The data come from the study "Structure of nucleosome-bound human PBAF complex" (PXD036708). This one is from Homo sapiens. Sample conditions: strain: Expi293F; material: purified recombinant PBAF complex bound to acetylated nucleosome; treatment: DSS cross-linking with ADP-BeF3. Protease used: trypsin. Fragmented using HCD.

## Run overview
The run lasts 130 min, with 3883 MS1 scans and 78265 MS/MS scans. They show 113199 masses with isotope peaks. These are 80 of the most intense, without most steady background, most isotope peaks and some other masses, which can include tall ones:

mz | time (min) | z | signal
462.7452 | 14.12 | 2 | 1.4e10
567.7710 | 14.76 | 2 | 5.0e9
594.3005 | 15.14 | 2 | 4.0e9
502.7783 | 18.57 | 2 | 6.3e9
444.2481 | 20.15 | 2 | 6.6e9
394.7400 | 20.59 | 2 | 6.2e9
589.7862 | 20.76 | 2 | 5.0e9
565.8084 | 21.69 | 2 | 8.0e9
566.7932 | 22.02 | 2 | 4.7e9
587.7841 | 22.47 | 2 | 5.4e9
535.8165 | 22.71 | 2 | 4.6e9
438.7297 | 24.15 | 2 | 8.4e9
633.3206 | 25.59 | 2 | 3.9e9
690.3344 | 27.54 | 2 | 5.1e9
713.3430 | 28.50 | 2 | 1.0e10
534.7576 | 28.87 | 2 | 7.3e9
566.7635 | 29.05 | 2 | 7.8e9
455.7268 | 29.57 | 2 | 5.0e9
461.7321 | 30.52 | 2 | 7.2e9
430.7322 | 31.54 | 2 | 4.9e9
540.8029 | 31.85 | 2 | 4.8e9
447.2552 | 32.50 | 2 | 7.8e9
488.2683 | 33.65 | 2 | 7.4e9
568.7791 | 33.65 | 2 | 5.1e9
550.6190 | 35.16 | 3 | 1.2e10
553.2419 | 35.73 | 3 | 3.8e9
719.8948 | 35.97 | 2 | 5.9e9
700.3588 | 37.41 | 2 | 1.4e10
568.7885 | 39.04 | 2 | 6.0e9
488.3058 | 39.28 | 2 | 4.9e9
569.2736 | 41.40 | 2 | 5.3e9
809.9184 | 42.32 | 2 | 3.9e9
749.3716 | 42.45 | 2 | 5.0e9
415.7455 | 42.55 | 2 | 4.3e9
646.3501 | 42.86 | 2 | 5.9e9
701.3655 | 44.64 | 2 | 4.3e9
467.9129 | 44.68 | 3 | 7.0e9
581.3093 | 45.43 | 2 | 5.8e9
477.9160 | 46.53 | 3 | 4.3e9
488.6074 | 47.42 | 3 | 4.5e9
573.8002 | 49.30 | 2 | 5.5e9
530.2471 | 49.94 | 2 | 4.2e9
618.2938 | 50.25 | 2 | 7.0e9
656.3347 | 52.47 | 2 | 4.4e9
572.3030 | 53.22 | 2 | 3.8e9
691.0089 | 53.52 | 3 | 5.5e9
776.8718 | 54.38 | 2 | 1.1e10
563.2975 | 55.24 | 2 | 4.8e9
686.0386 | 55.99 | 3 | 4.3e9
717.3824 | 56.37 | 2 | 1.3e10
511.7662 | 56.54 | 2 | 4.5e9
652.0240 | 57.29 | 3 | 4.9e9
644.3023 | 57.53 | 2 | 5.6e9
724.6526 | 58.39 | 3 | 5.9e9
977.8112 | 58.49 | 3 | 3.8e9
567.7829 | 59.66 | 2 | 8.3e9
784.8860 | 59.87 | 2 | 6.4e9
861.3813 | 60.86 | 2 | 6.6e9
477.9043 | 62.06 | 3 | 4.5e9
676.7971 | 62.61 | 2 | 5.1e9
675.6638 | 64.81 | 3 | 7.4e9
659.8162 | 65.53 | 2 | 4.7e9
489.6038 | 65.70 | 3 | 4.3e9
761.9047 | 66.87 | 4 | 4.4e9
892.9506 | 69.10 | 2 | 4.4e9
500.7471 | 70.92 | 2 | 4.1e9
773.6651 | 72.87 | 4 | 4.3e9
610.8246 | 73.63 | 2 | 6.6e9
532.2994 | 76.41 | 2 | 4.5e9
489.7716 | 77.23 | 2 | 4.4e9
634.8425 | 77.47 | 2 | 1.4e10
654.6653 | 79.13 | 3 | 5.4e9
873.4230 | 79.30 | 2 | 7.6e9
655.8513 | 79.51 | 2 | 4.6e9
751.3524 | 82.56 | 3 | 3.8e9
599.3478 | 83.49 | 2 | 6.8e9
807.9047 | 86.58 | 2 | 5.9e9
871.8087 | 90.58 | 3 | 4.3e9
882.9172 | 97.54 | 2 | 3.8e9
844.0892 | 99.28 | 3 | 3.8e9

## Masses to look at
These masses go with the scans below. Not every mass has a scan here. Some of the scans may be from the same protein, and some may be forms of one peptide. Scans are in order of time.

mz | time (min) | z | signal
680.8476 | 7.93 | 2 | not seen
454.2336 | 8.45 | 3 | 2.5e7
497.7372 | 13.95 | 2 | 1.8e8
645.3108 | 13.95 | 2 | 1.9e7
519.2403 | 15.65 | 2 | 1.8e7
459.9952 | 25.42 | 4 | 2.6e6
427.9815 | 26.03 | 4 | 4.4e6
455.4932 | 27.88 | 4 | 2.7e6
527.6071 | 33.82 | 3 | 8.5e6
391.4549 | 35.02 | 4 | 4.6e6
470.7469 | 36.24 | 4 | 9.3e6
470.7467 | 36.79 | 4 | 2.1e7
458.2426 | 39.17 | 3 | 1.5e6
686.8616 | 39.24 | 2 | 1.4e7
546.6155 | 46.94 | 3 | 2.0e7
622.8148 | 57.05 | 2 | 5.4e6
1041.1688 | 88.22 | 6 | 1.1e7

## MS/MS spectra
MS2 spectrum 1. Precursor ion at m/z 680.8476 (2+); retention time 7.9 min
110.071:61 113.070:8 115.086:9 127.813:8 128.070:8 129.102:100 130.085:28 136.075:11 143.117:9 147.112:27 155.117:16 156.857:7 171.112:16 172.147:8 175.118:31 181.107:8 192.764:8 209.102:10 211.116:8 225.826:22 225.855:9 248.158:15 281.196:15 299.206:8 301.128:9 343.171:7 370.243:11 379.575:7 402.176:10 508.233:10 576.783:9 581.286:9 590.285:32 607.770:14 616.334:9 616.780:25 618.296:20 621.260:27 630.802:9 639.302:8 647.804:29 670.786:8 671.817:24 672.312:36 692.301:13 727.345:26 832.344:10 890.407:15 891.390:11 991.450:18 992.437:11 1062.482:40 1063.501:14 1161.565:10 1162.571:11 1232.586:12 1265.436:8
Fragment ions: 175.118 (y1 +R), 590.285 (y5), 727.345 (y6 +H), 890.407 (y7 +Y), 991.450 (y8 +T), 1062.482 (y9 +A), 1161.565 (y10 +V), 581.286 (y10++), 1232.586 (y11 +A), 299.206 (b3 +KAV), 370.243 (b4 +A), 281.196 (b3-H2O), 616.334 (b6-H2O), 172.147 (a2), 402.176 (internal TYH), 110.071 (Imm-H), 136.075 (Imm-Y), 1162.571 (y10 13C)
Ranking: {"KAVATYHANTER": "near certain"}

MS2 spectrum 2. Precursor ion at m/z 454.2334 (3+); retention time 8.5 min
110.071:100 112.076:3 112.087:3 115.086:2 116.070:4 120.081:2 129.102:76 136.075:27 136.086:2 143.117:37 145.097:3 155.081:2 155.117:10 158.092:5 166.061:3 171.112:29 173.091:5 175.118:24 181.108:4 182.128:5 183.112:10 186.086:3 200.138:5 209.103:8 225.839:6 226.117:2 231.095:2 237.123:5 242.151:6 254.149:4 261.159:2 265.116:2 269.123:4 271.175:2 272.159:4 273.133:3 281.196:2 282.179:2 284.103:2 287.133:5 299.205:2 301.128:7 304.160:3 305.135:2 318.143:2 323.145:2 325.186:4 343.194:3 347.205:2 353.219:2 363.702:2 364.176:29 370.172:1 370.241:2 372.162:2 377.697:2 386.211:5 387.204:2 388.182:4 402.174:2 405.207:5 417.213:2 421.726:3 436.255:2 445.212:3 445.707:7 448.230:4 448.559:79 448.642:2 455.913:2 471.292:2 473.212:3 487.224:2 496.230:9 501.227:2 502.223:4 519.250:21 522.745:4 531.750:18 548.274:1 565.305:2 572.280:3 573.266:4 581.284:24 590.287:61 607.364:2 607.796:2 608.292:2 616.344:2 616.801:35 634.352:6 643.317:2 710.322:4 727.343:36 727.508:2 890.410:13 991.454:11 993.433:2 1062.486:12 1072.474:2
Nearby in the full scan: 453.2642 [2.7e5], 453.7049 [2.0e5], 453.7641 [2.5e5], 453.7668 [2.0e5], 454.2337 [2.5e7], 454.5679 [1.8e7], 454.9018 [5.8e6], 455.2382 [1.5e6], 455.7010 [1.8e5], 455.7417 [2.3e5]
Same neutral mass as scan 1, in a different charge state. Recurring here: scan 1's b4, y1, y5, y6, y7, y8, y9 and y10++.
Fragment ions: 175.118 (y1 +R), 304.160 (y2 +E), 405.207 (y3 +T), 519.250 (y4 +N), 590.287 (y5 +A), 727.343 (y6 +H), 364.176 (y6++), 890.410 (y7 +Y), 445.707 (y7++), 991.454 (y8 +T), 496.230 (y8++), 1062.486 (y9 +A), 531.750 (y9++), 581.284 (y10++ +V), 616.801 (y11++ +A), 200.138 (b2 +KA), 299.205 (b3 +V), 370.241 (b4 +A), 471.292 (b5 +T), 634.352 (b6 +Y), 386.211 (b7++ +H), 421.726 (b8++ +A), 158.092 (y1-NH3), 287.133 (y2-NH3), 388.182 (y3-NH3), 502.223 (y4-NH3), 572.280 (y5-H2O), 573.266 (y5-NH3), 710.322 (y6-NH3), 487.224 (y8-H2O++), 522.745 (y9-H2O++), 607.796 (y11-H2O++), 608.292 (y11-NH3++), 182.128 (b2-H2O), 183.112 (b2-NH3), 281.196 (b3-H2O), 282.179 (b3-NH3), 353.219 (b4-NH3), 616.344 (b6-H2O), 377.697 (b7-NH3++), 448.230 (prec-H2O+++), 448.559 (prec-NH3+++), 143.117 (internal AV-CO), 145.097 (internal AT-CO), 155.081 (internal AT-H2O), 171.112 (internal AV), 173.091 (internal AT), 181.108 (internal HA-CO), 186.086 (internal AN), 209.103 (internal HA), 231.095 (internal TE), 237.123 (internal TY-CO), 254.149 (internal VAT-H2O), 265.116 (internal TY), 272.159 (internal VAT), 273.133 (internal YH-CO), 301.128 (internal YH), 323.145 (internal HAN), 343.194 (internal AVAT), 372.162 (internal YHA), 402.174 (internal TYH), 473.212 (internal ATYH), 110.071 (Imm-H), 112.087 (Imm-R-NH3), 136.075 (Imm-Y)
Ranking: {"KAVATYHANTER": "near certain"}

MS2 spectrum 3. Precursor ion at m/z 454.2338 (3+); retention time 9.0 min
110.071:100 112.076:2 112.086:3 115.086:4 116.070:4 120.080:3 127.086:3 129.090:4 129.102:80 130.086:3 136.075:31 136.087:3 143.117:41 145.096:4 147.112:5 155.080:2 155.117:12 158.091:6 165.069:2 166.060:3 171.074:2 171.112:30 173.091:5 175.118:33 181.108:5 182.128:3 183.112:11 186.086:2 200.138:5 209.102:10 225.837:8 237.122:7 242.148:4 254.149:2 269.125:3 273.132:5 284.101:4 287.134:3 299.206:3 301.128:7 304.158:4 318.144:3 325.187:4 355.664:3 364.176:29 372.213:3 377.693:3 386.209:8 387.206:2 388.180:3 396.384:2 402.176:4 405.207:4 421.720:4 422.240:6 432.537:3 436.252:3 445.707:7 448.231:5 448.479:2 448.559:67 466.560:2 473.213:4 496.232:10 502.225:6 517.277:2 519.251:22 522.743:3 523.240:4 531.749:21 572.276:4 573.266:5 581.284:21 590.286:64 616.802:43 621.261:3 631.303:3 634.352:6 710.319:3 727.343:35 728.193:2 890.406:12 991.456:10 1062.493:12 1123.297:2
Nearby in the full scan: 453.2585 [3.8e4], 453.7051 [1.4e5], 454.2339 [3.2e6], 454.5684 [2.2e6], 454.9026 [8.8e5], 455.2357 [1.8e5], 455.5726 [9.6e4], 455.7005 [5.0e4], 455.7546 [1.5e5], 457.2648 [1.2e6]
The same neutral mass as scan 1, at another charge. Shared peaks include scan 1's b3, y1, y5, y6, y7, y8, y9 and y10++.
Fragment ions: 175.118 (y1 +R), 304.158 (y2 +E), 405.207 (y3 +T), 519.251 (y4 +N), 590.286 (y5 +A), 727.343 (y6 +H), 364.176 (y6++), 890.406 (y7 +Y), 445.707 (y7++), 991.456 (y8 +T), 496.232 (y8++), 1062.493 (y9 +A), 531.749 (y9++), 581.284 (y10++ +V), 616.802 (y11++ +A), 200.138 (b2 +KA), 299.206 (b3 +V), 634.352 (b6 +ATY), 386.209 (b7++ +H), 158.091 (y1-NH3), 287.134 (y2-NH3), 388.180 (y3-NH3), 502.225 (y4-NH3), 572.276 (y5-H2O), 573.266 (y5-NH3), 710.319 (y6-NH3), 355.664 (y6-NH3++), 522.743 (y9-H2O++), 523.240 (y9-NH3++), 182.128 (b2-H2O), 183.112 (b2-NH3), 377.693 (b7-NH3++), 448.231 (prec-H2O+++), 448.559 (prec-NH3+++), 143.117 (internal AV-CO), 145.096 (internal AT-CO), 155.080 (internal AT-H2O), 171.112 (internal AV), 173.091 (internal AT), 181.108 (internal HA-CO), 186.086 (internal AN), 209.102 (internal HA), 242.148 (internal AVA), 273.132 (internal YH-CO), 301.128 (internal YH), 402.176 (internal TYH), 473.213 (internal ATYH), 110.071 (Imm-H), 112.086 (Imm-R-NH3), 136.075 (Imm-Y)
Ranking: {"KAVATYHANTER": "near certain"}

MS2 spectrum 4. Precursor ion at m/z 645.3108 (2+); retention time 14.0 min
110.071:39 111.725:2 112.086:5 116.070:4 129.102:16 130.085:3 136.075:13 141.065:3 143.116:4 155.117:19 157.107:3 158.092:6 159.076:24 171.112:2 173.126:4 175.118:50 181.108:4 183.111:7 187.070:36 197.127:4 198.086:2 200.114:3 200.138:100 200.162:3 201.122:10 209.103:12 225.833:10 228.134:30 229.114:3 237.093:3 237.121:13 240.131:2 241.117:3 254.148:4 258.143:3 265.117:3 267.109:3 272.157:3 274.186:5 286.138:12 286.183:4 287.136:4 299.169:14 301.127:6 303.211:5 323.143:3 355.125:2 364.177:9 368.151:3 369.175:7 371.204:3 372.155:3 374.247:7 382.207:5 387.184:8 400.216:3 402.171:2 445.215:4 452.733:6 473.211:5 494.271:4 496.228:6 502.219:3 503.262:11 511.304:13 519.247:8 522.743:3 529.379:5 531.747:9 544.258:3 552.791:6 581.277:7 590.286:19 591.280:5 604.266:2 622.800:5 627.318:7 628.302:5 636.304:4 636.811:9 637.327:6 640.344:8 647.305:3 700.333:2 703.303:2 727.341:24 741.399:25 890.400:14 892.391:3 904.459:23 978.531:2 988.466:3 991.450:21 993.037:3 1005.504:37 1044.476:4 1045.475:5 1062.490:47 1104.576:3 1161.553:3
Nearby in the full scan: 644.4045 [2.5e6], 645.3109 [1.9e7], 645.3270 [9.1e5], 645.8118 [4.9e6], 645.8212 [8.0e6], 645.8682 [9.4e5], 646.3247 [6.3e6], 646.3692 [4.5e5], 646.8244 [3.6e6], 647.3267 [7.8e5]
Relative to scan 2, this peptide measures about 71.07 Da lighter. Recurring here: that scan's y6, y6++, y7, y8, y8++, y9, y9++ and y10++. Shifted by that mass: that scan's b3 to 228.134 (b2 here), b4 to 299.169 (b3 here), b5 to 400.216 (b4 here).
Fragment ions: 175.118 (y1 +R), 519.247 (y4 +NTE), 590.286 (y5 +A), 727.341 (y6 +H), 364.177 (y6++), 890.400 (y7 +Y), 991.450 (y8 +T), 496.228 (y8++), 1062.490 (y9 +A), 531.747 (y9++), 1161.553 (y10 +V), 581.277 (y10++), 228.134 (b2 +[+57.0215]-AV), 299.169 (b3 +A), 400.216 (b4 +T), 700.333 (b6 +YH), 157.107 (y1-H2O), 158.092 (y1-NH3), 287.136 (y2-NH3), 502.219 (y4-NH3), 1044.476 (y9-H2O), 1045.475 (y9-NH3), 522.743 (y9-H2O++), 382.207 (b4-H2O), 200.138 (a2), 636.304 (prec-H2O++), 143.116 (internal VA-CO), 171.112 (internal VA), 181.108 (internal HA-CO), 209.103 (internal HA), 237.121 (internal TY-CO), 254.148 (internal VAT-H2O), 265.117 (internal TY), 272.157 (internal VAT), 301.127 (internal YH), 323.143 (internal HAN), 402.171 (internal TYH), 473.211 (internal ATYH), 110.071 (Imm-H), 112.086 (Imm-R-NH3), 136.075 (Imm-Y)
Ranking: {"[+57.0215]-AVATYHANTER": "likely"}

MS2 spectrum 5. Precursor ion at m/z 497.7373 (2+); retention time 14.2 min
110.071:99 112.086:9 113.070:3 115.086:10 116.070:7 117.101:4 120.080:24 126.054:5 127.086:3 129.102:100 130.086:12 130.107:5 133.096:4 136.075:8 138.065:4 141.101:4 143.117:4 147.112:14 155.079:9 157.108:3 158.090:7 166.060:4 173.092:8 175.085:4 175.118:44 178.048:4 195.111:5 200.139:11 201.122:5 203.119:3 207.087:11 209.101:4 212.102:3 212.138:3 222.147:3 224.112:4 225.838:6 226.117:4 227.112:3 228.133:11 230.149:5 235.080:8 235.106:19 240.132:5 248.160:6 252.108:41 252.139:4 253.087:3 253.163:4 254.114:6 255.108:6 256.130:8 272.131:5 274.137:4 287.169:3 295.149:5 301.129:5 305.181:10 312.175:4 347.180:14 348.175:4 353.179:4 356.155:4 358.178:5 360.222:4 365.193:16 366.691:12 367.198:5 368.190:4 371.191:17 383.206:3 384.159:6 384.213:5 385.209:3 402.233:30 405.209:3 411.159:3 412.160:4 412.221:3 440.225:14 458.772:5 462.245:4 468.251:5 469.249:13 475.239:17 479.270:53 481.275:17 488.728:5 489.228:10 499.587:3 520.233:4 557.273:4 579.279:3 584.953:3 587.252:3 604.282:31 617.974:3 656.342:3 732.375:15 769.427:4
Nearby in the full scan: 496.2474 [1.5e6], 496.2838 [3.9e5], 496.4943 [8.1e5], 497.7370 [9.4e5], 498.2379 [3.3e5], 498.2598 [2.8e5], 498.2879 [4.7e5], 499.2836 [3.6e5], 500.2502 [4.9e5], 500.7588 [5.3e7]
Fragment ions: 175.118 (y1 +R), 312.175 (y2 +H), 475.239 (y3 +Y), 604.282 (y4 +E), 732.375 (y5 +K), 366.691 (y5++), 440.225 (y6++ +F), 520.233 (b4), 157.108 (y1-H2O), 158.090 (y1-NH3), 295.149 (y2-NH3), 587.252 (y4-NH3), 358.178 (y5-NH3++), 252.108 (b4-NH3++), 235.106 (a2), 488.728 (prec-H2O++), 489.228 (prec-NH3++), 405.209 (internal FKE), 110.071 (Imm-H), 112.086 (Imm-R-NH3), 120.080 (Imm-F), 136.075 (Imm-Y)
Ranking: {"DFKEYHR": "near certain"}

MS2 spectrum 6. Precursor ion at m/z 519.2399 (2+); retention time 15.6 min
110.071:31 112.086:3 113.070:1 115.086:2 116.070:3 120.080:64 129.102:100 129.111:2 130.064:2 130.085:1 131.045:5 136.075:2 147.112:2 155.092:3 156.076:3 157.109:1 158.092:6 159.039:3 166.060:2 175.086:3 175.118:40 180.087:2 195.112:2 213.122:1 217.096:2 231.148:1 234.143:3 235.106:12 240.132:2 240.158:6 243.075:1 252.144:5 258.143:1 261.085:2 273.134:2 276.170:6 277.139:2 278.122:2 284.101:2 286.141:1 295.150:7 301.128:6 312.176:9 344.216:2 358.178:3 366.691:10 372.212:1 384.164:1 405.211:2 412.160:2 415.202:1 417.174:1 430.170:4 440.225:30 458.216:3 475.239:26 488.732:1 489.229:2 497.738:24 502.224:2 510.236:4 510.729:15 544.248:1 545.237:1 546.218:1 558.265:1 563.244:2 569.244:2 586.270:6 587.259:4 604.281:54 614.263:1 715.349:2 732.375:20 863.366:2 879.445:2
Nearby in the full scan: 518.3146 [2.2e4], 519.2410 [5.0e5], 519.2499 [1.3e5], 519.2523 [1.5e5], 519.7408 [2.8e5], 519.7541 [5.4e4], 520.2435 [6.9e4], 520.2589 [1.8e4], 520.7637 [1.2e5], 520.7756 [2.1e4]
Against scan 5, the neutral mass is about 43.01 Da heavier. Recurring here: scan 5's y1, y2, y3, y4, y5, y5++ and y6++. Shifted by that mass: scan 5's b4 to 563.244.
Fragment ions: 175.118 (y1 +R), 312.176 (y2 +H), 475.239 (y3 +Y), 604.281 (y4 +E), 732.375 (y5 +K), 366.691 (y5++), 879.445 (y6 +F), 440.225 (y6++), 159.039 (b1 +[+43.0058]-D), 563.244 (b4 +FKE), 863.366 (b6 +YH), 157.109 (y1-H2O), 158.092 (y1-NH3), 295.150 (y2-NH3), 458.216 (y3-NH3), 586.270 (y4-H2O), 587.259 (y4-NH3), 715.349 (y5-NH3), 358.178 (y5-NH3++), 417.174 (b3-NH3), 545.237 (b4-H2O), 546.218 (b4-NH3), 131.045 (a1), 510.236 (prec-H2O++), 510.729 (prec-NH3++), 240.132 (internal KE-H2O), 258.143 (internal KE), 273.134 (internal YH-CO), 276.170 (internal FK), 301.128 (internal YH), 405.211 (internal FKE), 412.160 (internal EYH-H2O), 430.170 (internal EYH), 558.265 (internal KEYH), 110.071 (Imm-H), 112.086 (Imm-R-NH3), 120.080 (Imm-F), 136.075 (Imm-Y)
Ranking: {"[+43.0058]-DFKEYHR": "very likely"}

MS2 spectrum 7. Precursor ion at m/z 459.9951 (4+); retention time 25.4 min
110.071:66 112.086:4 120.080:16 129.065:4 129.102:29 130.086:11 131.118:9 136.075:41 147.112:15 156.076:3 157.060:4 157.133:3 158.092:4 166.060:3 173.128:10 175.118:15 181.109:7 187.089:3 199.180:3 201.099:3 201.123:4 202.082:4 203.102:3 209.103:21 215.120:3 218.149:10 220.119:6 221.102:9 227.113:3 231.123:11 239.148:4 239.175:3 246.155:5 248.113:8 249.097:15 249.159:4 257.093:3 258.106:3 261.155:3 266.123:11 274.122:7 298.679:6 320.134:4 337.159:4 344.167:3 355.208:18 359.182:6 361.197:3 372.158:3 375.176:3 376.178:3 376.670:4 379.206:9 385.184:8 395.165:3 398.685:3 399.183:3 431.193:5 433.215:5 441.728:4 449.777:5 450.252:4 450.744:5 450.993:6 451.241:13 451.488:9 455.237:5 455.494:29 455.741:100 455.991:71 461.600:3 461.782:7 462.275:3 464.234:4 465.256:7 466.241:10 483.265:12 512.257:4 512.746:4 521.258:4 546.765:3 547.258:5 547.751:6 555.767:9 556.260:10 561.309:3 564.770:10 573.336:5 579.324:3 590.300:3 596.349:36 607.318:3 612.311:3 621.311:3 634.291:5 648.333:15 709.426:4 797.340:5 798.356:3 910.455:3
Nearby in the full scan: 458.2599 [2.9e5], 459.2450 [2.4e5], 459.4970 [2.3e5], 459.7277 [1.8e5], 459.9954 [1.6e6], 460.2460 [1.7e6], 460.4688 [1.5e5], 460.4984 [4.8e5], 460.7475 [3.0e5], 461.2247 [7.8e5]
Fragment ions: 147.112 (y1 +K), 218.149 (y2 +A), 355.208 (y3 +H), 483.265 (y4 +Q), 596.349 (y5 +L), 298.679 (y5++), 709.426 (y6 +I), 464.234 (b7++), 521.258 (b8++ +N), 564.770 (b9++ +S), 621.311 (b10++ +I), 129.102 (y1-H2O), 130.086 (y1-NH3), 201.123 (y2-NH3), 465.256 (y4-H2O), 466.241 (y4-NH3), 579.324 (y5-NH3), 239.148 (b2-H2O), 120.080 (b2-H2O++), 634.291 (b5-NH3), 398.685 (b6-H2O++), 399.183 (b6-NH3++), 455.237 (b7-H2O++), 512.257 (b8-H2O++), 512.746 (b8-NH3++), 555.767 (b9-H2O++), 556.260 (b9-NH3++), 612.311 (b10-H2O++), 455.494 (prec-H2O++++), 455.741 (prec-NH3++++), 181.109 (internal HA-CO), 202.082 (internal NS), 209.103 (internal HA), 258.106 (internal QE), 266.123 (internal HQ), 337.159 (internal QHA), 379.206 (internal LQH), 395.165 (internal HQE), 110.071 (Imm-H), 136.075 (Imm-Y), 455.991 (prec-NH3++++ 13C)
Ranking: {"QKHQEYLNSILQHAK": "very likely"}

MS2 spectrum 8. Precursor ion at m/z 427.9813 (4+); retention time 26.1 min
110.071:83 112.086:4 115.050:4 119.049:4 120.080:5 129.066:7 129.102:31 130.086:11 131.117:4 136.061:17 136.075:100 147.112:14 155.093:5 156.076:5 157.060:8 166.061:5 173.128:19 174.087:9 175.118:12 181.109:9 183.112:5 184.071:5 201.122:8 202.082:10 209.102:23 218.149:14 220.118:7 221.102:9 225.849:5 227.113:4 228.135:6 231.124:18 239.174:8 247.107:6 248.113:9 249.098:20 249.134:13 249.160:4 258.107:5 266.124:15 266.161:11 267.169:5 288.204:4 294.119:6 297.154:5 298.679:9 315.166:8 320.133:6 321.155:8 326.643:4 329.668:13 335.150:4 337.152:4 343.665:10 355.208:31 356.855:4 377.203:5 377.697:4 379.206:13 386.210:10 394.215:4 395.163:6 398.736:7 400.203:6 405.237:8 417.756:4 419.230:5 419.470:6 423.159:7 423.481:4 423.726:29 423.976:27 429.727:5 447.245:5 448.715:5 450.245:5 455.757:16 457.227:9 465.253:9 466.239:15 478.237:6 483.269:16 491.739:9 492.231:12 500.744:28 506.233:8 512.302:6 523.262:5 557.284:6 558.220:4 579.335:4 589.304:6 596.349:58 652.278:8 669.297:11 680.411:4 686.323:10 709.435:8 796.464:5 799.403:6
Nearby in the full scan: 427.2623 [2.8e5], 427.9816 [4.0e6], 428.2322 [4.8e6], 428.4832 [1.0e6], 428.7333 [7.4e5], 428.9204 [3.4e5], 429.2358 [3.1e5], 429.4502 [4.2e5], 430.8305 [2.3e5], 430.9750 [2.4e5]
Relative to scan 7, the neutral mass is about 128.06 Da lighter. Shared peaks include scan 7's y1, y2, y3, y4, y5, y5++ and y6. Shifted by that mass, divided by the ion's charge: scan 7's b7++ to 400.203 (b6++ here), b8++ to 457.227 (b7++ here), b9++ to 500.744 (b8++ here), b10++ to 557.284 (b9++ here).
Fragment ions: 147.112 (y1 +K), 218.149 (y2 +A), 355.208 (y3 +H), 483.269 (y4 +Q), 596.349 (y5 +L), 298.679 (y5++), 709.435 (y6 +I), 796.464 (y7 +S), 398.736 (y7++), 455.757 (y8++ +N), 512.302 (y9++ +L), 266.161 (b2 +KH), 394.215 (b3 +Q), 523.262 (b4 +E), 686.323 (b5 +Y), 343.665 (b5++), 799.403 (b6 +L), 400.203 (b6++), 457.227 (b7++ +N), 500.744 (b8++ +S), 557.284 (b9++ +I), 129.102 (y1-H2O), 130.086 (y1-NH3), 201.122 (y2-NH3), 465.253 (y4-H2O), 466.239 (y4-NH3), 447.245 (y8-NH3++), 249.134 (b2-NH3), 506.233 (b4-NH3), 669.297 (b5-NH3), 335.150 (b5-NH3++), 448.715 (b7-NH3++), 491.739 (b8-H2O++), 492.231 (b8-NH3++), 423.481 (prec-H2O++++), 423.726 (prec-NH3++++), 174.087 (internal NS-CO), 181.109 (internal HA-CO), 184.071 (internal NS-H2O), 202.082 (internal NS), 209.102 (internal HA), 228.135 (internal LN), 258.107 (internal QE), 266.124 (internal HQ), 297.154 (internal LNS-H2O), 315.166 (internal LNS), 379.206 (internal LQH), 395.163 (internal HQE), 450.245 (internal LQHA), 110.071 (Imm-H), 136.075 (Imm-Y), 423.976 (prec-NH3++++ 13C)
Ranking: {"KHQEYLNSILQHAK": "near certain"}

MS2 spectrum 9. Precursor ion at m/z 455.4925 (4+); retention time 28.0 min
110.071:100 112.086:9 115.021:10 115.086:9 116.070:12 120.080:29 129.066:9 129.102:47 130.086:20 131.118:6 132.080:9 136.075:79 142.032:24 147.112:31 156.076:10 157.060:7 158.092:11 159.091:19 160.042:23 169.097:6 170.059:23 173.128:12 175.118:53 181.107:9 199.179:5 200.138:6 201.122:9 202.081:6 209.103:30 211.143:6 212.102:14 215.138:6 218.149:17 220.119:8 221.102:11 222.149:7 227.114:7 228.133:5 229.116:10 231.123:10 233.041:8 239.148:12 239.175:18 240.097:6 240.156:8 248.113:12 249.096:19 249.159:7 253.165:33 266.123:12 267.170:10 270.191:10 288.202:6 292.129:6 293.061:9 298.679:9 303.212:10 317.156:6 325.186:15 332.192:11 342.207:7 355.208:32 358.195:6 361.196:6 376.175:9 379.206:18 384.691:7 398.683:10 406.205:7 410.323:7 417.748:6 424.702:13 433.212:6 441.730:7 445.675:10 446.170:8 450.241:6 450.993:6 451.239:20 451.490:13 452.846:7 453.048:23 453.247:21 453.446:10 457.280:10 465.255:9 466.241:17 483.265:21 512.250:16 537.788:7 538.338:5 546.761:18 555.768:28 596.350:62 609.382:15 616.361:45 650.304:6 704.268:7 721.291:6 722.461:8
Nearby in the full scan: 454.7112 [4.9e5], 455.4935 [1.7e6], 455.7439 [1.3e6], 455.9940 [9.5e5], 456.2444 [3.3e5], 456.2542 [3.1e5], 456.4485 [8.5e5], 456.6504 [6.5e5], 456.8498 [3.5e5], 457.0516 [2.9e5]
Against scan 7, the neutral mass is about 18.01 Da lighter. The peaks in common include scan 7's y1, y2, y3, y4, y5 and y5++. Moved by the same mass, divided by the ion's charge: scan 7's b8++ to 512.250, b9++ to 555.768.
Fragment ions: 147.112 (y1 +K), 218.149 (y2 +A), 355.208 (y3 +H), 483.265 (y4 +Q), 596.350 (y5 +L), 298.679 (y5++), 132.080 (b3+++ +QKH), 317.156 (b5++ +QE[-18.0106]), 512.250 (b8++ +YLN), 555.768 (b9++ +S), 129.102 (y1-H2O), 130.086 (y1-NH3), 200.138 (y2-H2O), 201.122 (y2-NH3), 465.255 (y4-H2O), 466.241 (y4-NH3), 239.148 (b2-H2O), 120.080 (b2-H2O++), 546.761 (b9-H2O++), 450.993 (prec-H2O++++), 451.239 (prec-NH3++++), 379.206 (internal LQH), 450.241 (internal LQHA), 110.071 (Imm-H), 136.075 (Imm-Y), 451.490 (prec-NH3++++ 13C)
Ranking: {"QKHQE[-18.0106]YLNSILQHAK": "likely", "QKHQEYLNS[-18.0106]ILQHAK": "long shot"}

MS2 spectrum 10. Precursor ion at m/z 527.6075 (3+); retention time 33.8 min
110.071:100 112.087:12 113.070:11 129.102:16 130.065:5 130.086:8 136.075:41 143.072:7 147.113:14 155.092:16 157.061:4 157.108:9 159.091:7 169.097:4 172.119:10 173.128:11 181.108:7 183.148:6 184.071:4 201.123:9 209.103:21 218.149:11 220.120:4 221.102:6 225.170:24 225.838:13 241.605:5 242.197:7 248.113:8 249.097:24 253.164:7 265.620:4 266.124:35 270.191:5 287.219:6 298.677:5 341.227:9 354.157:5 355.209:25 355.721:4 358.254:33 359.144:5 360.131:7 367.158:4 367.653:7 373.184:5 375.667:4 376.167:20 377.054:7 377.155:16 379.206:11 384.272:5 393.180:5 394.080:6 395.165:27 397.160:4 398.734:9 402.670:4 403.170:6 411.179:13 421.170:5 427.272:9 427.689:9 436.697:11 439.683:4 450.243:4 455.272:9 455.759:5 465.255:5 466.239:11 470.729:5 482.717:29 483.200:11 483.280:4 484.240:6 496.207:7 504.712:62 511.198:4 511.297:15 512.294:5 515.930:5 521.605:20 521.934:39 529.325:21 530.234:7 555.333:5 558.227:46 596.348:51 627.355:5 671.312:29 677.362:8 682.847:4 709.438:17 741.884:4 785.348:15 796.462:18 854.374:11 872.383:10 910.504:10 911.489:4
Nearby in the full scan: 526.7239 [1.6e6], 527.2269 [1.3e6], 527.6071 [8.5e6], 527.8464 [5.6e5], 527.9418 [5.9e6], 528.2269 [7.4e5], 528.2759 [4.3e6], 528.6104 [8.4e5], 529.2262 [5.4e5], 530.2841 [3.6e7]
Against scan 8, the neutral mass is about 128.10 Da lighter. Recurring here: scan 8's y3, y5, y5++, y6, y7, y7++, y8++ and y9++. Moved by the same mass, divided by the ion's charge: that scan's b3 to 266.124 (b2 here), b4 to 395.165 (b3 here), b5 to 558.227 (b4 here), b6 to 671.312 (b5 here), b7++ to 393.180 (b6++ here).
Fragment ions: 147.113 (y1 +K), 218.149 (y2 +A), 355.209 (y3 +H), 596.348 (y5 +LQ), 298.677 (y5++), 709.438 (y6 +I), 796.462 (y7 +S), 398.734 (y7++), 910.504 (y8 +N), 455.759 (y8++), 512.294 (y9++ +L), 266.124 (b2 +HQ), 395.165 (b3 +E), 558.227 (b4 +Y), 671.312 (b5 +L), 785.348 (b6 +N), 393.180 (b6++), 872.383 (b7 +S), 436.697 (b7++), 129.102 (y1-H2O), 130.086 (y1-NH3), 201.123 (y2-NH3), 465.255 (y4-H2O), 466.239 (y4-NH3), 248.113 (b2-H2O), 249.097 (b2-NH3), 377.155 (b3-H2O), 854.374 (b7-H2O), 427.689 (b7-H2O++), 530.234 (a4), 521.605 (prec-H2O+++), 521.934 (prec-NH3+++), 181.108 (internal HA-CO), 209.103 (internal HA), 379.206 (internal LQH), 421.170 (internal QEY), 450.243 (internal LQHA), 110.071 (Imm-H), 136.075 (Imm-Y)
Ranking: {"HQEYLNSILQHAK": "near certain"}

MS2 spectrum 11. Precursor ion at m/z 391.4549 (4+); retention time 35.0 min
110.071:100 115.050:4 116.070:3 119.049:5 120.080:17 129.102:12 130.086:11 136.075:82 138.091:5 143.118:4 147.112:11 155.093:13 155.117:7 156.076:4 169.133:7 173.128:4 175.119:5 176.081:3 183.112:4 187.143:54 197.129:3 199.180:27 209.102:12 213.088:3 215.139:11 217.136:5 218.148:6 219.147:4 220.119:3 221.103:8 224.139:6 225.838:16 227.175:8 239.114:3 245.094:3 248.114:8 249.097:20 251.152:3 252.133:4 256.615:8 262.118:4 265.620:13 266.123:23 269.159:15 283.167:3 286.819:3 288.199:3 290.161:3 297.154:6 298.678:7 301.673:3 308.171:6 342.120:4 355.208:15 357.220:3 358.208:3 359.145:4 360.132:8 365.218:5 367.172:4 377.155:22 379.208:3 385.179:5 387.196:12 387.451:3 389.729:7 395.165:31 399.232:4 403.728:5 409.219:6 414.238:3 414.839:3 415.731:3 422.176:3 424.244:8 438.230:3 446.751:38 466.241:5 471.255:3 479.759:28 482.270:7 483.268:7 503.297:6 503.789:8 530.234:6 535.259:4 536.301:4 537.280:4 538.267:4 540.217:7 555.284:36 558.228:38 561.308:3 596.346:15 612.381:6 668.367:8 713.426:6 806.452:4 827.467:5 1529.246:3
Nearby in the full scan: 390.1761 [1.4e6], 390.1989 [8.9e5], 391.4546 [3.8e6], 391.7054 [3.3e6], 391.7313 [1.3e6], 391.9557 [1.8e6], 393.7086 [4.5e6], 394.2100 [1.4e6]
Against scan 10, the neutral mass is about 18.01 Da lighter. Recurring here: that scan's b2, b3, b4, y1, y2, y3, y5 and y5++. Shifted by that mass, divided by the ion's charge: that scan's y7++ to 389.729, y8++ to 446.751, y9++ to 503.297.
Fragment ions: 147.112 (y1 +K), 218.148 (y2 +A), 355.208 (y3 +H), 483.268 (y4 +Q), 596.346 (y5 +L), 298.678 (y5++), 389.729 (y7++ +S[-18.0106]I), 446.751 (y8++ +N), 503.297 (y9++ +L), 266.123 (b2 +HQ), 395.165 (b3 +E), 558.228 (b4 +Y), 129.102 (y1-H2O), 130.086 (y1-NH3), 466.241 (y4-NH3), 290.161 (y5-NH3++), 438.230 (y8-NH3++), 248.114 (b2-H2O), 249.097 (b2-NH3), 377.155 (b3-H2O), 540.217 (b4-H2O), 367.172 (a3), 530.234 (a4), 387.196 (prec-NH3++++), 155.117 (internal S[-18.0106]I-CO), 183.112 (internal S[-18.0106]I), 199.180 (internal IL-CO), 209.102 (internal HA), 227.175 (internal IL), 297.154 (internal LNS[-18.0106]), 379.208 (internal LQH), 110.071 (Imm-H), 136.075 (Imm-Y)
Ranking: {"HQEYLNS[-18.0106]ILQHAK": "very likely"}

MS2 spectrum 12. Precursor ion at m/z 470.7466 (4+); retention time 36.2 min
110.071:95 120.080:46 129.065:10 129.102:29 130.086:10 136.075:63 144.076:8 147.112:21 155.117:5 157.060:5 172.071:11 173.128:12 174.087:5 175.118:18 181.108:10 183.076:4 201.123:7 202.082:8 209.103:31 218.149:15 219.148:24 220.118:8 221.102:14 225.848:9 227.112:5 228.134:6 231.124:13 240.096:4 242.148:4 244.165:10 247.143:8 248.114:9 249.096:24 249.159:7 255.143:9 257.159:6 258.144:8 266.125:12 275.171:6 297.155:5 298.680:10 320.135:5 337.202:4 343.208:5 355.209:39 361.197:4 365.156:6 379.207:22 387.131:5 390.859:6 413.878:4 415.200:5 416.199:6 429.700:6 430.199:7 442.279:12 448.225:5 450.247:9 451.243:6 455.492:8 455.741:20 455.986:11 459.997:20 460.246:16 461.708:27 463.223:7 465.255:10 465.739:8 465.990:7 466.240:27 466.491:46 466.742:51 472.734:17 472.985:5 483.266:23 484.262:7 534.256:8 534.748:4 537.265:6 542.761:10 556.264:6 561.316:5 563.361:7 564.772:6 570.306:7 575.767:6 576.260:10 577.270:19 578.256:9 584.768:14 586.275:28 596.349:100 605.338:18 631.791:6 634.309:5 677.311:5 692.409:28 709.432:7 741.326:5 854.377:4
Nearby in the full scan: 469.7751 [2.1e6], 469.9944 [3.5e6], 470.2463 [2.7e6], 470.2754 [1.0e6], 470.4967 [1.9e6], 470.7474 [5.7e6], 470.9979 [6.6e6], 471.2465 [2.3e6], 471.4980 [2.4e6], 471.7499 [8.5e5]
Against scan 7, the neutral mass is about 43.01 Da heavier. Recurring here: scan 7's y1, y2, y3, y4, y5, y5++ and y6. Shifted by that mass, divided by the ion's charge: that scan's b8++ to 542.761, b9++ to 586.275.
Fragment ions: 147.112 (y1 +K), 218.149 (y2 +A), 355.209 (y3 +H), 483.266 (y4 +Q), 596.349 (y5 +L), 298.680 (y5++), 709.432 (y6 +I), 570.306 (y14+++), 172.071 (b1 +[+43.0058]-Q), 542.761 (b8++), 586.275 (b9++ +S), 129.102 (y1-H2O), 130.086 (y1-NH3), 201.123 (y2-NH3), 465.255 (y4-H2O), 692.409 (y6-NH3), 577.270 (b9-H2O++), 634.309 (b10-NH3++), 144.076 (a1), 466.240 (prec-H2O++++), 466.491 (prec-NH3++++), 174.087 (internal NS-CO), 181.108 (internal HA-CO), 202.082 (internal NS), 209.103 (internal HA), 228.134 (internal LN), 242.148 (internal LQ), 266.125 (internal HQ), 379.207 (internal LQH), 450.247 (internal LQHA), 534.256 (internal QEYL), 110.071 (Imm-H), 136.075 (Imm-Y), 466.742 (prec-NH3++++ 13C)
Ranking: {"[+43.0058]-QKHQEYLNSILQHAK": "toss-up"}

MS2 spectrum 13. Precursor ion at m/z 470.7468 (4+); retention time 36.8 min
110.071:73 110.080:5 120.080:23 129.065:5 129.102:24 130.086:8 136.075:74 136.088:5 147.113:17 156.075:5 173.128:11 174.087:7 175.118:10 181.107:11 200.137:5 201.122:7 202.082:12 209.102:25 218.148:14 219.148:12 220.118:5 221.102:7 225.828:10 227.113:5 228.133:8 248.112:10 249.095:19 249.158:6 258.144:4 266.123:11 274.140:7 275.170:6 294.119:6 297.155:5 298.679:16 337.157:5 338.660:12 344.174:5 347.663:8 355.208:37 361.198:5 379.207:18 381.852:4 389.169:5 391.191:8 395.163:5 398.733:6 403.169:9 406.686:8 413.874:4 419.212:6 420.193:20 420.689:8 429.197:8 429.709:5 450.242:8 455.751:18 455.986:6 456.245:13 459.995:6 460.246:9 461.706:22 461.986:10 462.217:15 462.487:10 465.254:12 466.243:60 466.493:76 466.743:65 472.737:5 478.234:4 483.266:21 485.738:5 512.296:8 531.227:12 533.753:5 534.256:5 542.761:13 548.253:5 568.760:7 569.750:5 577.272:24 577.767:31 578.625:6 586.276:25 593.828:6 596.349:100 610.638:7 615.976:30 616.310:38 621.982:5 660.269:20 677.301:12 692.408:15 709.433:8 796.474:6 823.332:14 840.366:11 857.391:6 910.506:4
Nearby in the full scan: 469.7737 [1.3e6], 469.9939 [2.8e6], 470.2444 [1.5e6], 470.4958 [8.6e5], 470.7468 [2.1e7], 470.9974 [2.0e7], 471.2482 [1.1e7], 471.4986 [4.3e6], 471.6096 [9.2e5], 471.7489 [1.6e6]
Compared with scan 7, this peptide measures about 43.01 Da heavier. The peaks in common include scan 7's y1, y2, y3, y4, y5, y5++ and y6. Shifted by that mass, divided by the ion's charge: scan 7's b7++ to 485.738, b8++ to 542.761, b9++ to 586.276.
Fragment ions: 147.113 (y1 +K), 218.148 (y2 +A), 355.208 (y3 +H), 483.266 (y4 +Q), 596.349 (y5 +L), 298.679 (y5++), 709.433 (y6 +I), 796.474 (y7 +S), 398.733 (y7++), 910.506 (y8 +N), 455.751 (y8++), 512.296 (y9++ +L), 593.828 (y10++ +Y), 347.663 (b5++), 857.391 (b6 +Y), 429.197 (b6++), 485.738 (b7++ +L), 542.761 (b8++ +N), 586.276 (b9++ +S), 391.191 (b9+++), 578.625 (b14+++), 129.102 (y1-H2O), 130.086 (y1-NH3), 200.137 (y2-H2O), 201.122 (y2-NH3), 465.254 (y4-H2O), 692.408 (y6-NH3), 419.212 (b3-H2O), 420.193 (b3-NH3), 548.253 (b4-NH3), 274.140 (b4-H2O++), 677.301 (b5-NH3), 338.660 (b5-H2O++), 840.366 (b6-NH3), 420.689 (b6-NH3++), 533.753 (b8-H2O++), 534.256 (b8-NH3++), 577.272 (b9-H2O++), 577.767 (b9-NH3++), 466.243 (prec-H2O++++), 466.493 (prec-NH3++++), 174.087 (internal NS-CO), 181.107 (internal HA-CO), 202.082 (internal NS), 209.102 (internal HA), 228.133 (internal LN), 266.123 (internal HQ), 379.207 (internal LQH), 395.163 (internal HQE), 450.242 (internal LQHA), 110.071 (Imm-H), 136.075 (Imm-Y), 466.743 (prec-NH3++++ 13C)
Ranking: {"[+43.0058]-QKHQEYLNSILQHAK": "likely", "QK[+43.0058]HQEYLNSILQHAK": "long shot"}

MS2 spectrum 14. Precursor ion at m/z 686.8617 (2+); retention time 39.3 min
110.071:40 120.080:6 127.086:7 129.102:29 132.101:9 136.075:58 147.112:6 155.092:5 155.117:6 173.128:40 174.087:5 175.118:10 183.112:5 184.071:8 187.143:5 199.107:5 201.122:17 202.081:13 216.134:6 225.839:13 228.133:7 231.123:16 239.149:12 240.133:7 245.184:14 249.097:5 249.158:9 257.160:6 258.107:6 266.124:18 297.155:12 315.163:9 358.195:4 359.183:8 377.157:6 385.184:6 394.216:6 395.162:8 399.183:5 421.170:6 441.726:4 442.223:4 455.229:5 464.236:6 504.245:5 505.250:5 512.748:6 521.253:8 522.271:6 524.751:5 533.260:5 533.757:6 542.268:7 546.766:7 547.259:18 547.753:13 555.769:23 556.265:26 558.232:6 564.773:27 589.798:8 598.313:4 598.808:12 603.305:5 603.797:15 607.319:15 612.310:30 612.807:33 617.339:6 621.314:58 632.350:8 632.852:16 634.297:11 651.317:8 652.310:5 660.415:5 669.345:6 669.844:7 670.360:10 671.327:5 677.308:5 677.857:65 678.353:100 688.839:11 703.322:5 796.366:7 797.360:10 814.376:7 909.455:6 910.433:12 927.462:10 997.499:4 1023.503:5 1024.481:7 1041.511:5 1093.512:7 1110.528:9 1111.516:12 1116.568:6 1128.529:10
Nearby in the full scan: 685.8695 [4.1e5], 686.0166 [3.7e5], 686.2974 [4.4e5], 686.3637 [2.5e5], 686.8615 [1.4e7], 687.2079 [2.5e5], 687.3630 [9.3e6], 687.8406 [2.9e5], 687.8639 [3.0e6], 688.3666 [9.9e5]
Against scan 7, the neutral mass is about 464.24 Da lighter. The peaks in common include that scan's b7++, b8++, b9++ and b10++. Shifted by that mass: that scan's y5 to 132.101 (y1 here), y6 to 245.184 (y2 here).
Fragment ions: 132.101 (y1 +L), 245.184 (y2 +I), 1116.568 (y9), 257.160 (b2 +QK), 394.216 (b3 +H), 522.271 (b4 +Q), 651.317 (b5 +E), 814.376 (b6 +Y), 927.462 (b7 +L), 464.236 (b7++), 1041.511 (b8 +N), 521.253 (b8++), 1128.529 (b9 +S), 564.773 (b9++), 621.314 (b10++ +I), 239.149 (b2-H2O), 240.133 (b2-NH3), 505.250 (b4-NH3), 634.297 (b5-NH3), 796.366 (b6-H2O), 797.360 (b6-NH3), 399.183 (b6-NH3++), 909.455 (b7-H2O), 910.433 (b7-NH3), 455.229 (b7-H2O++), 1023.503 (b8-H2O), 1024.481 (b8-NH3), 512.748 (b8-NH3++), 1110.528 (b9-H2O), 1111.516 (b9-NH3), 555.769 (b9-H2O++), 556.265 (b9-NH3++), 612.310 (b10-H2O++), 612.807 (b10-NH3++), 677.857 (prec-H2O++), 678.353 (prec-NH3++), 173.128 (internal SI-CO), 174.087 (internal NS-CO), 183.112 (internal SI-H2O), 184.071 (internal NS-H2O), 201.122 (internal SI), 202.081 (internal NS), 228.133 (internal LN), 258.107 (internal QE), 266.124 (internal HQ), 297.155 (internal LNS-H2O), 315.163 (internal LNS), 377.157 (internal HQE-H2O), 395.162 (internal HQE), 421.170 (internal QEY), 558.232 (internal HQEY), 110.071 (Imm-H), 136.075 (Imm-Y)
Ranking: {"QKHQEYLNSIL": "near certain"}

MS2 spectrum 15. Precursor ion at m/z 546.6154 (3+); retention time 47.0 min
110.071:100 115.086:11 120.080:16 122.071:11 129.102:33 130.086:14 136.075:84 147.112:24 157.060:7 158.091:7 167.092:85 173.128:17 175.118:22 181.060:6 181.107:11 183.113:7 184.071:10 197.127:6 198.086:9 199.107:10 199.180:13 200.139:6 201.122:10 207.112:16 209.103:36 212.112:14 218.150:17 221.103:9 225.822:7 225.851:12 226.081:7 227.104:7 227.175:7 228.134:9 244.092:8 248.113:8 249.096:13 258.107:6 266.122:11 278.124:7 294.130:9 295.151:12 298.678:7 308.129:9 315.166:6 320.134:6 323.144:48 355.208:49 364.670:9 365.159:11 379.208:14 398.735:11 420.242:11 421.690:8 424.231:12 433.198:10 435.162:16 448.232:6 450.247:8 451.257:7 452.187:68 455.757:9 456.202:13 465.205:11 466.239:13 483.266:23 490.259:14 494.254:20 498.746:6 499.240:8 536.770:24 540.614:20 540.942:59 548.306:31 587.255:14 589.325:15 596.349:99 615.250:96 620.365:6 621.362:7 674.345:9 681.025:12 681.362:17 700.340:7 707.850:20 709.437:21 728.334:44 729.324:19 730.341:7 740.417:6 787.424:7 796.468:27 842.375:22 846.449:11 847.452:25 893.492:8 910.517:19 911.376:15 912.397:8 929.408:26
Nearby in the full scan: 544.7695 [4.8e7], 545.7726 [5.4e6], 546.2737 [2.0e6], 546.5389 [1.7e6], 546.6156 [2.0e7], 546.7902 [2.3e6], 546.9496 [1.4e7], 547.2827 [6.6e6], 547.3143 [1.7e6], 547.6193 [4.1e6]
Fragment ions: 147.112 (y1 +K), 218.150 (y2 +A), 355.208 (y3 +H), 483.266 (y4 +Q), 596.349 (y5 +L), 298.678 (y5++), 709.437 (y6 +I), 796.468 (y7 +S), 398.735 (y7++), 455.757 (y8++ +N), 323.144 (b2 +H[+57.0215]Q), 452.187 (b3 +E), 615.250 (b4 +Y), 308.129 (b4++), 728.334 (b5 +L), 364.670 (b5++), 842.375 (b6 +N), 421.690 (b6++), 929.408 (b7 +S), 465.205 (b7++), 129.102 (y1-H2O), 130.086 (y1-NH3), 200.139 (y2-H2O), 201.122 (y2-NH3), 466.239 (y4-NH3), 435.162 (b3-NH3), 456.202 (b7-H2O++), 167.092 (a1), 295.151 (a2), 587.255 (a4), 700.340 (a5), 540.614 (prec-H2O+++), 540.942 (prec-NH3+++), 181.107 (internal HA-CO), 199.180 (internal IL-CO), 209.103 (internal HA), 227.175 (internal IL), 228.134 (internal LN), 258.107 (internal QE), 266.122 (internal QH), 315.166 (internal LNS), 379.208 (internal LQH), 450.247 (internal LQHA), 110.071 (Imm-H), 136.075 (Imm-Y)
Ranking: {"H[+57.0215]QEYLNSILQHAK": "long shot", "HQE[+57.0215]YLNSILQHAK": "long shot", "[+57.0215]-HQEYLNSILQHAK": "long shot"}

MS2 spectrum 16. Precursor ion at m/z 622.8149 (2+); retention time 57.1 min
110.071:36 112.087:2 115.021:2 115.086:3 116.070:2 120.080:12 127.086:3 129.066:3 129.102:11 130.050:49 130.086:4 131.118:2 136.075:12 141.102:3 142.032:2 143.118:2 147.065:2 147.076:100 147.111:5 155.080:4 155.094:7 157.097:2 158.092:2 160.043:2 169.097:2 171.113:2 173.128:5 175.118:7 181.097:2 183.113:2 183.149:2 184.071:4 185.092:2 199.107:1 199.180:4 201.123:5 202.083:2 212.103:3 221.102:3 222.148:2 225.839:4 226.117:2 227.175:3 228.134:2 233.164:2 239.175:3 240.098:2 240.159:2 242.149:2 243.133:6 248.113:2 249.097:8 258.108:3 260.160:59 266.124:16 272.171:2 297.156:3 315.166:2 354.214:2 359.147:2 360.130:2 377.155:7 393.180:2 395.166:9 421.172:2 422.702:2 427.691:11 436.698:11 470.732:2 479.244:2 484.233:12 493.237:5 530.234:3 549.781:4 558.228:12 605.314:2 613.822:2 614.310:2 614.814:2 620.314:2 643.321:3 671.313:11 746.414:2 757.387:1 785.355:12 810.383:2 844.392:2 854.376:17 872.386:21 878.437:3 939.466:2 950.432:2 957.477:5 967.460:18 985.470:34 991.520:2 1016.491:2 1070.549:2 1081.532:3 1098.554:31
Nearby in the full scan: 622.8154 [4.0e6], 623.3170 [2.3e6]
Relative to scan 10, this peptide measures about 336.19 Da lighter. Shared peaks include that scan's b2, b3, b4, b5, b6, b6++, b7 and b7++. Moved by the same mass: scan 10's y5 to 260.160 (y2 here).
Fragment ions: 147.076 (y1 +Q), 260.160 (y2 +L), 266.124 (b2 +HQ), 395.166 (b3 +E), 558.228 (b4 +Y), 671.313 (b5 +L), 785.355 (b6 +N), 393.180 (b6++), 872.386 (b7 +S), 436.698 (b7++), 985.470 (b8 +I), 493.237 (b8++), 1098.554 (b9 +L), 549.781 (b9++), 129.066 (y1-H2O), 130.050 (y1-NH3), 242.149 (y2-H2O), 243.133 (y2-NH3), 248.113 (b2-H2O), 249.097 (b2-NH3), 377.155 (b3-H2O), 854.376 (b7-H2O), 427.691 (b7-H2O++), 967.460 (b8-H2O), 484.233 (b8-H2O++), 1081.532 (b9-NH3), 530.234 (a4), 643.321 (a5), 844.392 (a7), 957.477 (a8), 173.128 (internal SI-CO), 183.113 (internal SI-H2O), 184.071 (internal NS-H2O), 199.180 (internal IL-CO), 201.123 (internal SI), 202.083 (internal NS), 227.175 (internal IL), 228.134 (internal LN), 240.098 (internal QE-H2O), 258.108 (internal QE), 297.156 (internal LNS-H2O), 315.166 (internal LNS), 421.172 (internal QEY), 110.071 (Imm-H), 136.075 (Imm-Y)
Ranking: {"HQEYLNSILQ": "near certain"}

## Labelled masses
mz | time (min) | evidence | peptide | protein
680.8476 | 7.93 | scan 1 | KAVATYHANTER | SMARCA4
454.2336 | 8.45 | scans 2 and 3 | KAVATYHANTER | SMARCA4
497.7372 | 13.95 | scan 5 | DFKEYHR | SMARCA4 (or a close relative)
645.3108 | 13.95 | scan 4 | [+57.0215]-AVATYHANTER (uncertain) | SMARCA4, if the peptide is right
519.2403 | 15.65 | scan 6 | [+43.0058]-DFKEYHR | SMARCA4 (or a close relative)
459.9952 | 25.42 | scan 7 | QKHQEYLNSILQHAK | SMARCA4 (or a close relative)
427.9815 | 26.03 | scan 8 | KHQEYLNSILQHAK | SMARCA4 (or a close relative)
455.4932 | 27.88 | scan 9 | QKHQE[-18.0106]YLNSILQHAK (uncertain) | SMARCA4 (or a close relative), if the peptide is right
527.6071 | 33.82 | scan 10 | HQEYLNSILQHAK | SMARCA4 (or a close relative)
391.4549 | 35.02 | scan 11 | HQEYLNS[-18.0106]ILQHAK | SMARCA4 (or a close relative)
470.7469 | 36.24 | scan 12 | [+43.0058]-QKHQEYLNSILQHAK (uncertain) | SMARCA4 (or a close relative), if the peptide is right
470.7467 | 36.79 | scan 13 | [+43.0058]-QKHQEYLNSILQHAK (site uncertain) | SMARCA4 (or a close relative)
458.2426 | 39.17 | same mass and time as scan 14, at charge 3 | QKHQEYLNSIL | SMARCA4 (or a close relative)
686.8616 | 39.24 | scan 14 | QKHQEYLNSIL | SMARCA4 (or a close relative)
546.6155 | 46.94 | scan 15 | H[+57.0215]QEYLNSILQHAK (only a guess) | SMARCA4 (or a close relative), if the peptide is right
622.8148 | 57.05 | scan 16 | HQEYLNSILQ | SMARCA4 (or a close relative)
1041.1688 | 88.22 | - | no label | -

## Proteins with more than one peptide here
- Scans 1, 2, 3, 5, 6, 7, 8, 10, 11, 13, 14 and 16: 7 peptides of SWI/SNF-related matrix-associated actin-dependent regulator of chromatin subfamily A member 4 (SMARCA4, P51532). These scans cover residues 470-491 and 502-513 of its 1647 residues. 6 of the peptides could also come from a close relative. Scans 4, 9, 12 and 15 may belong here too.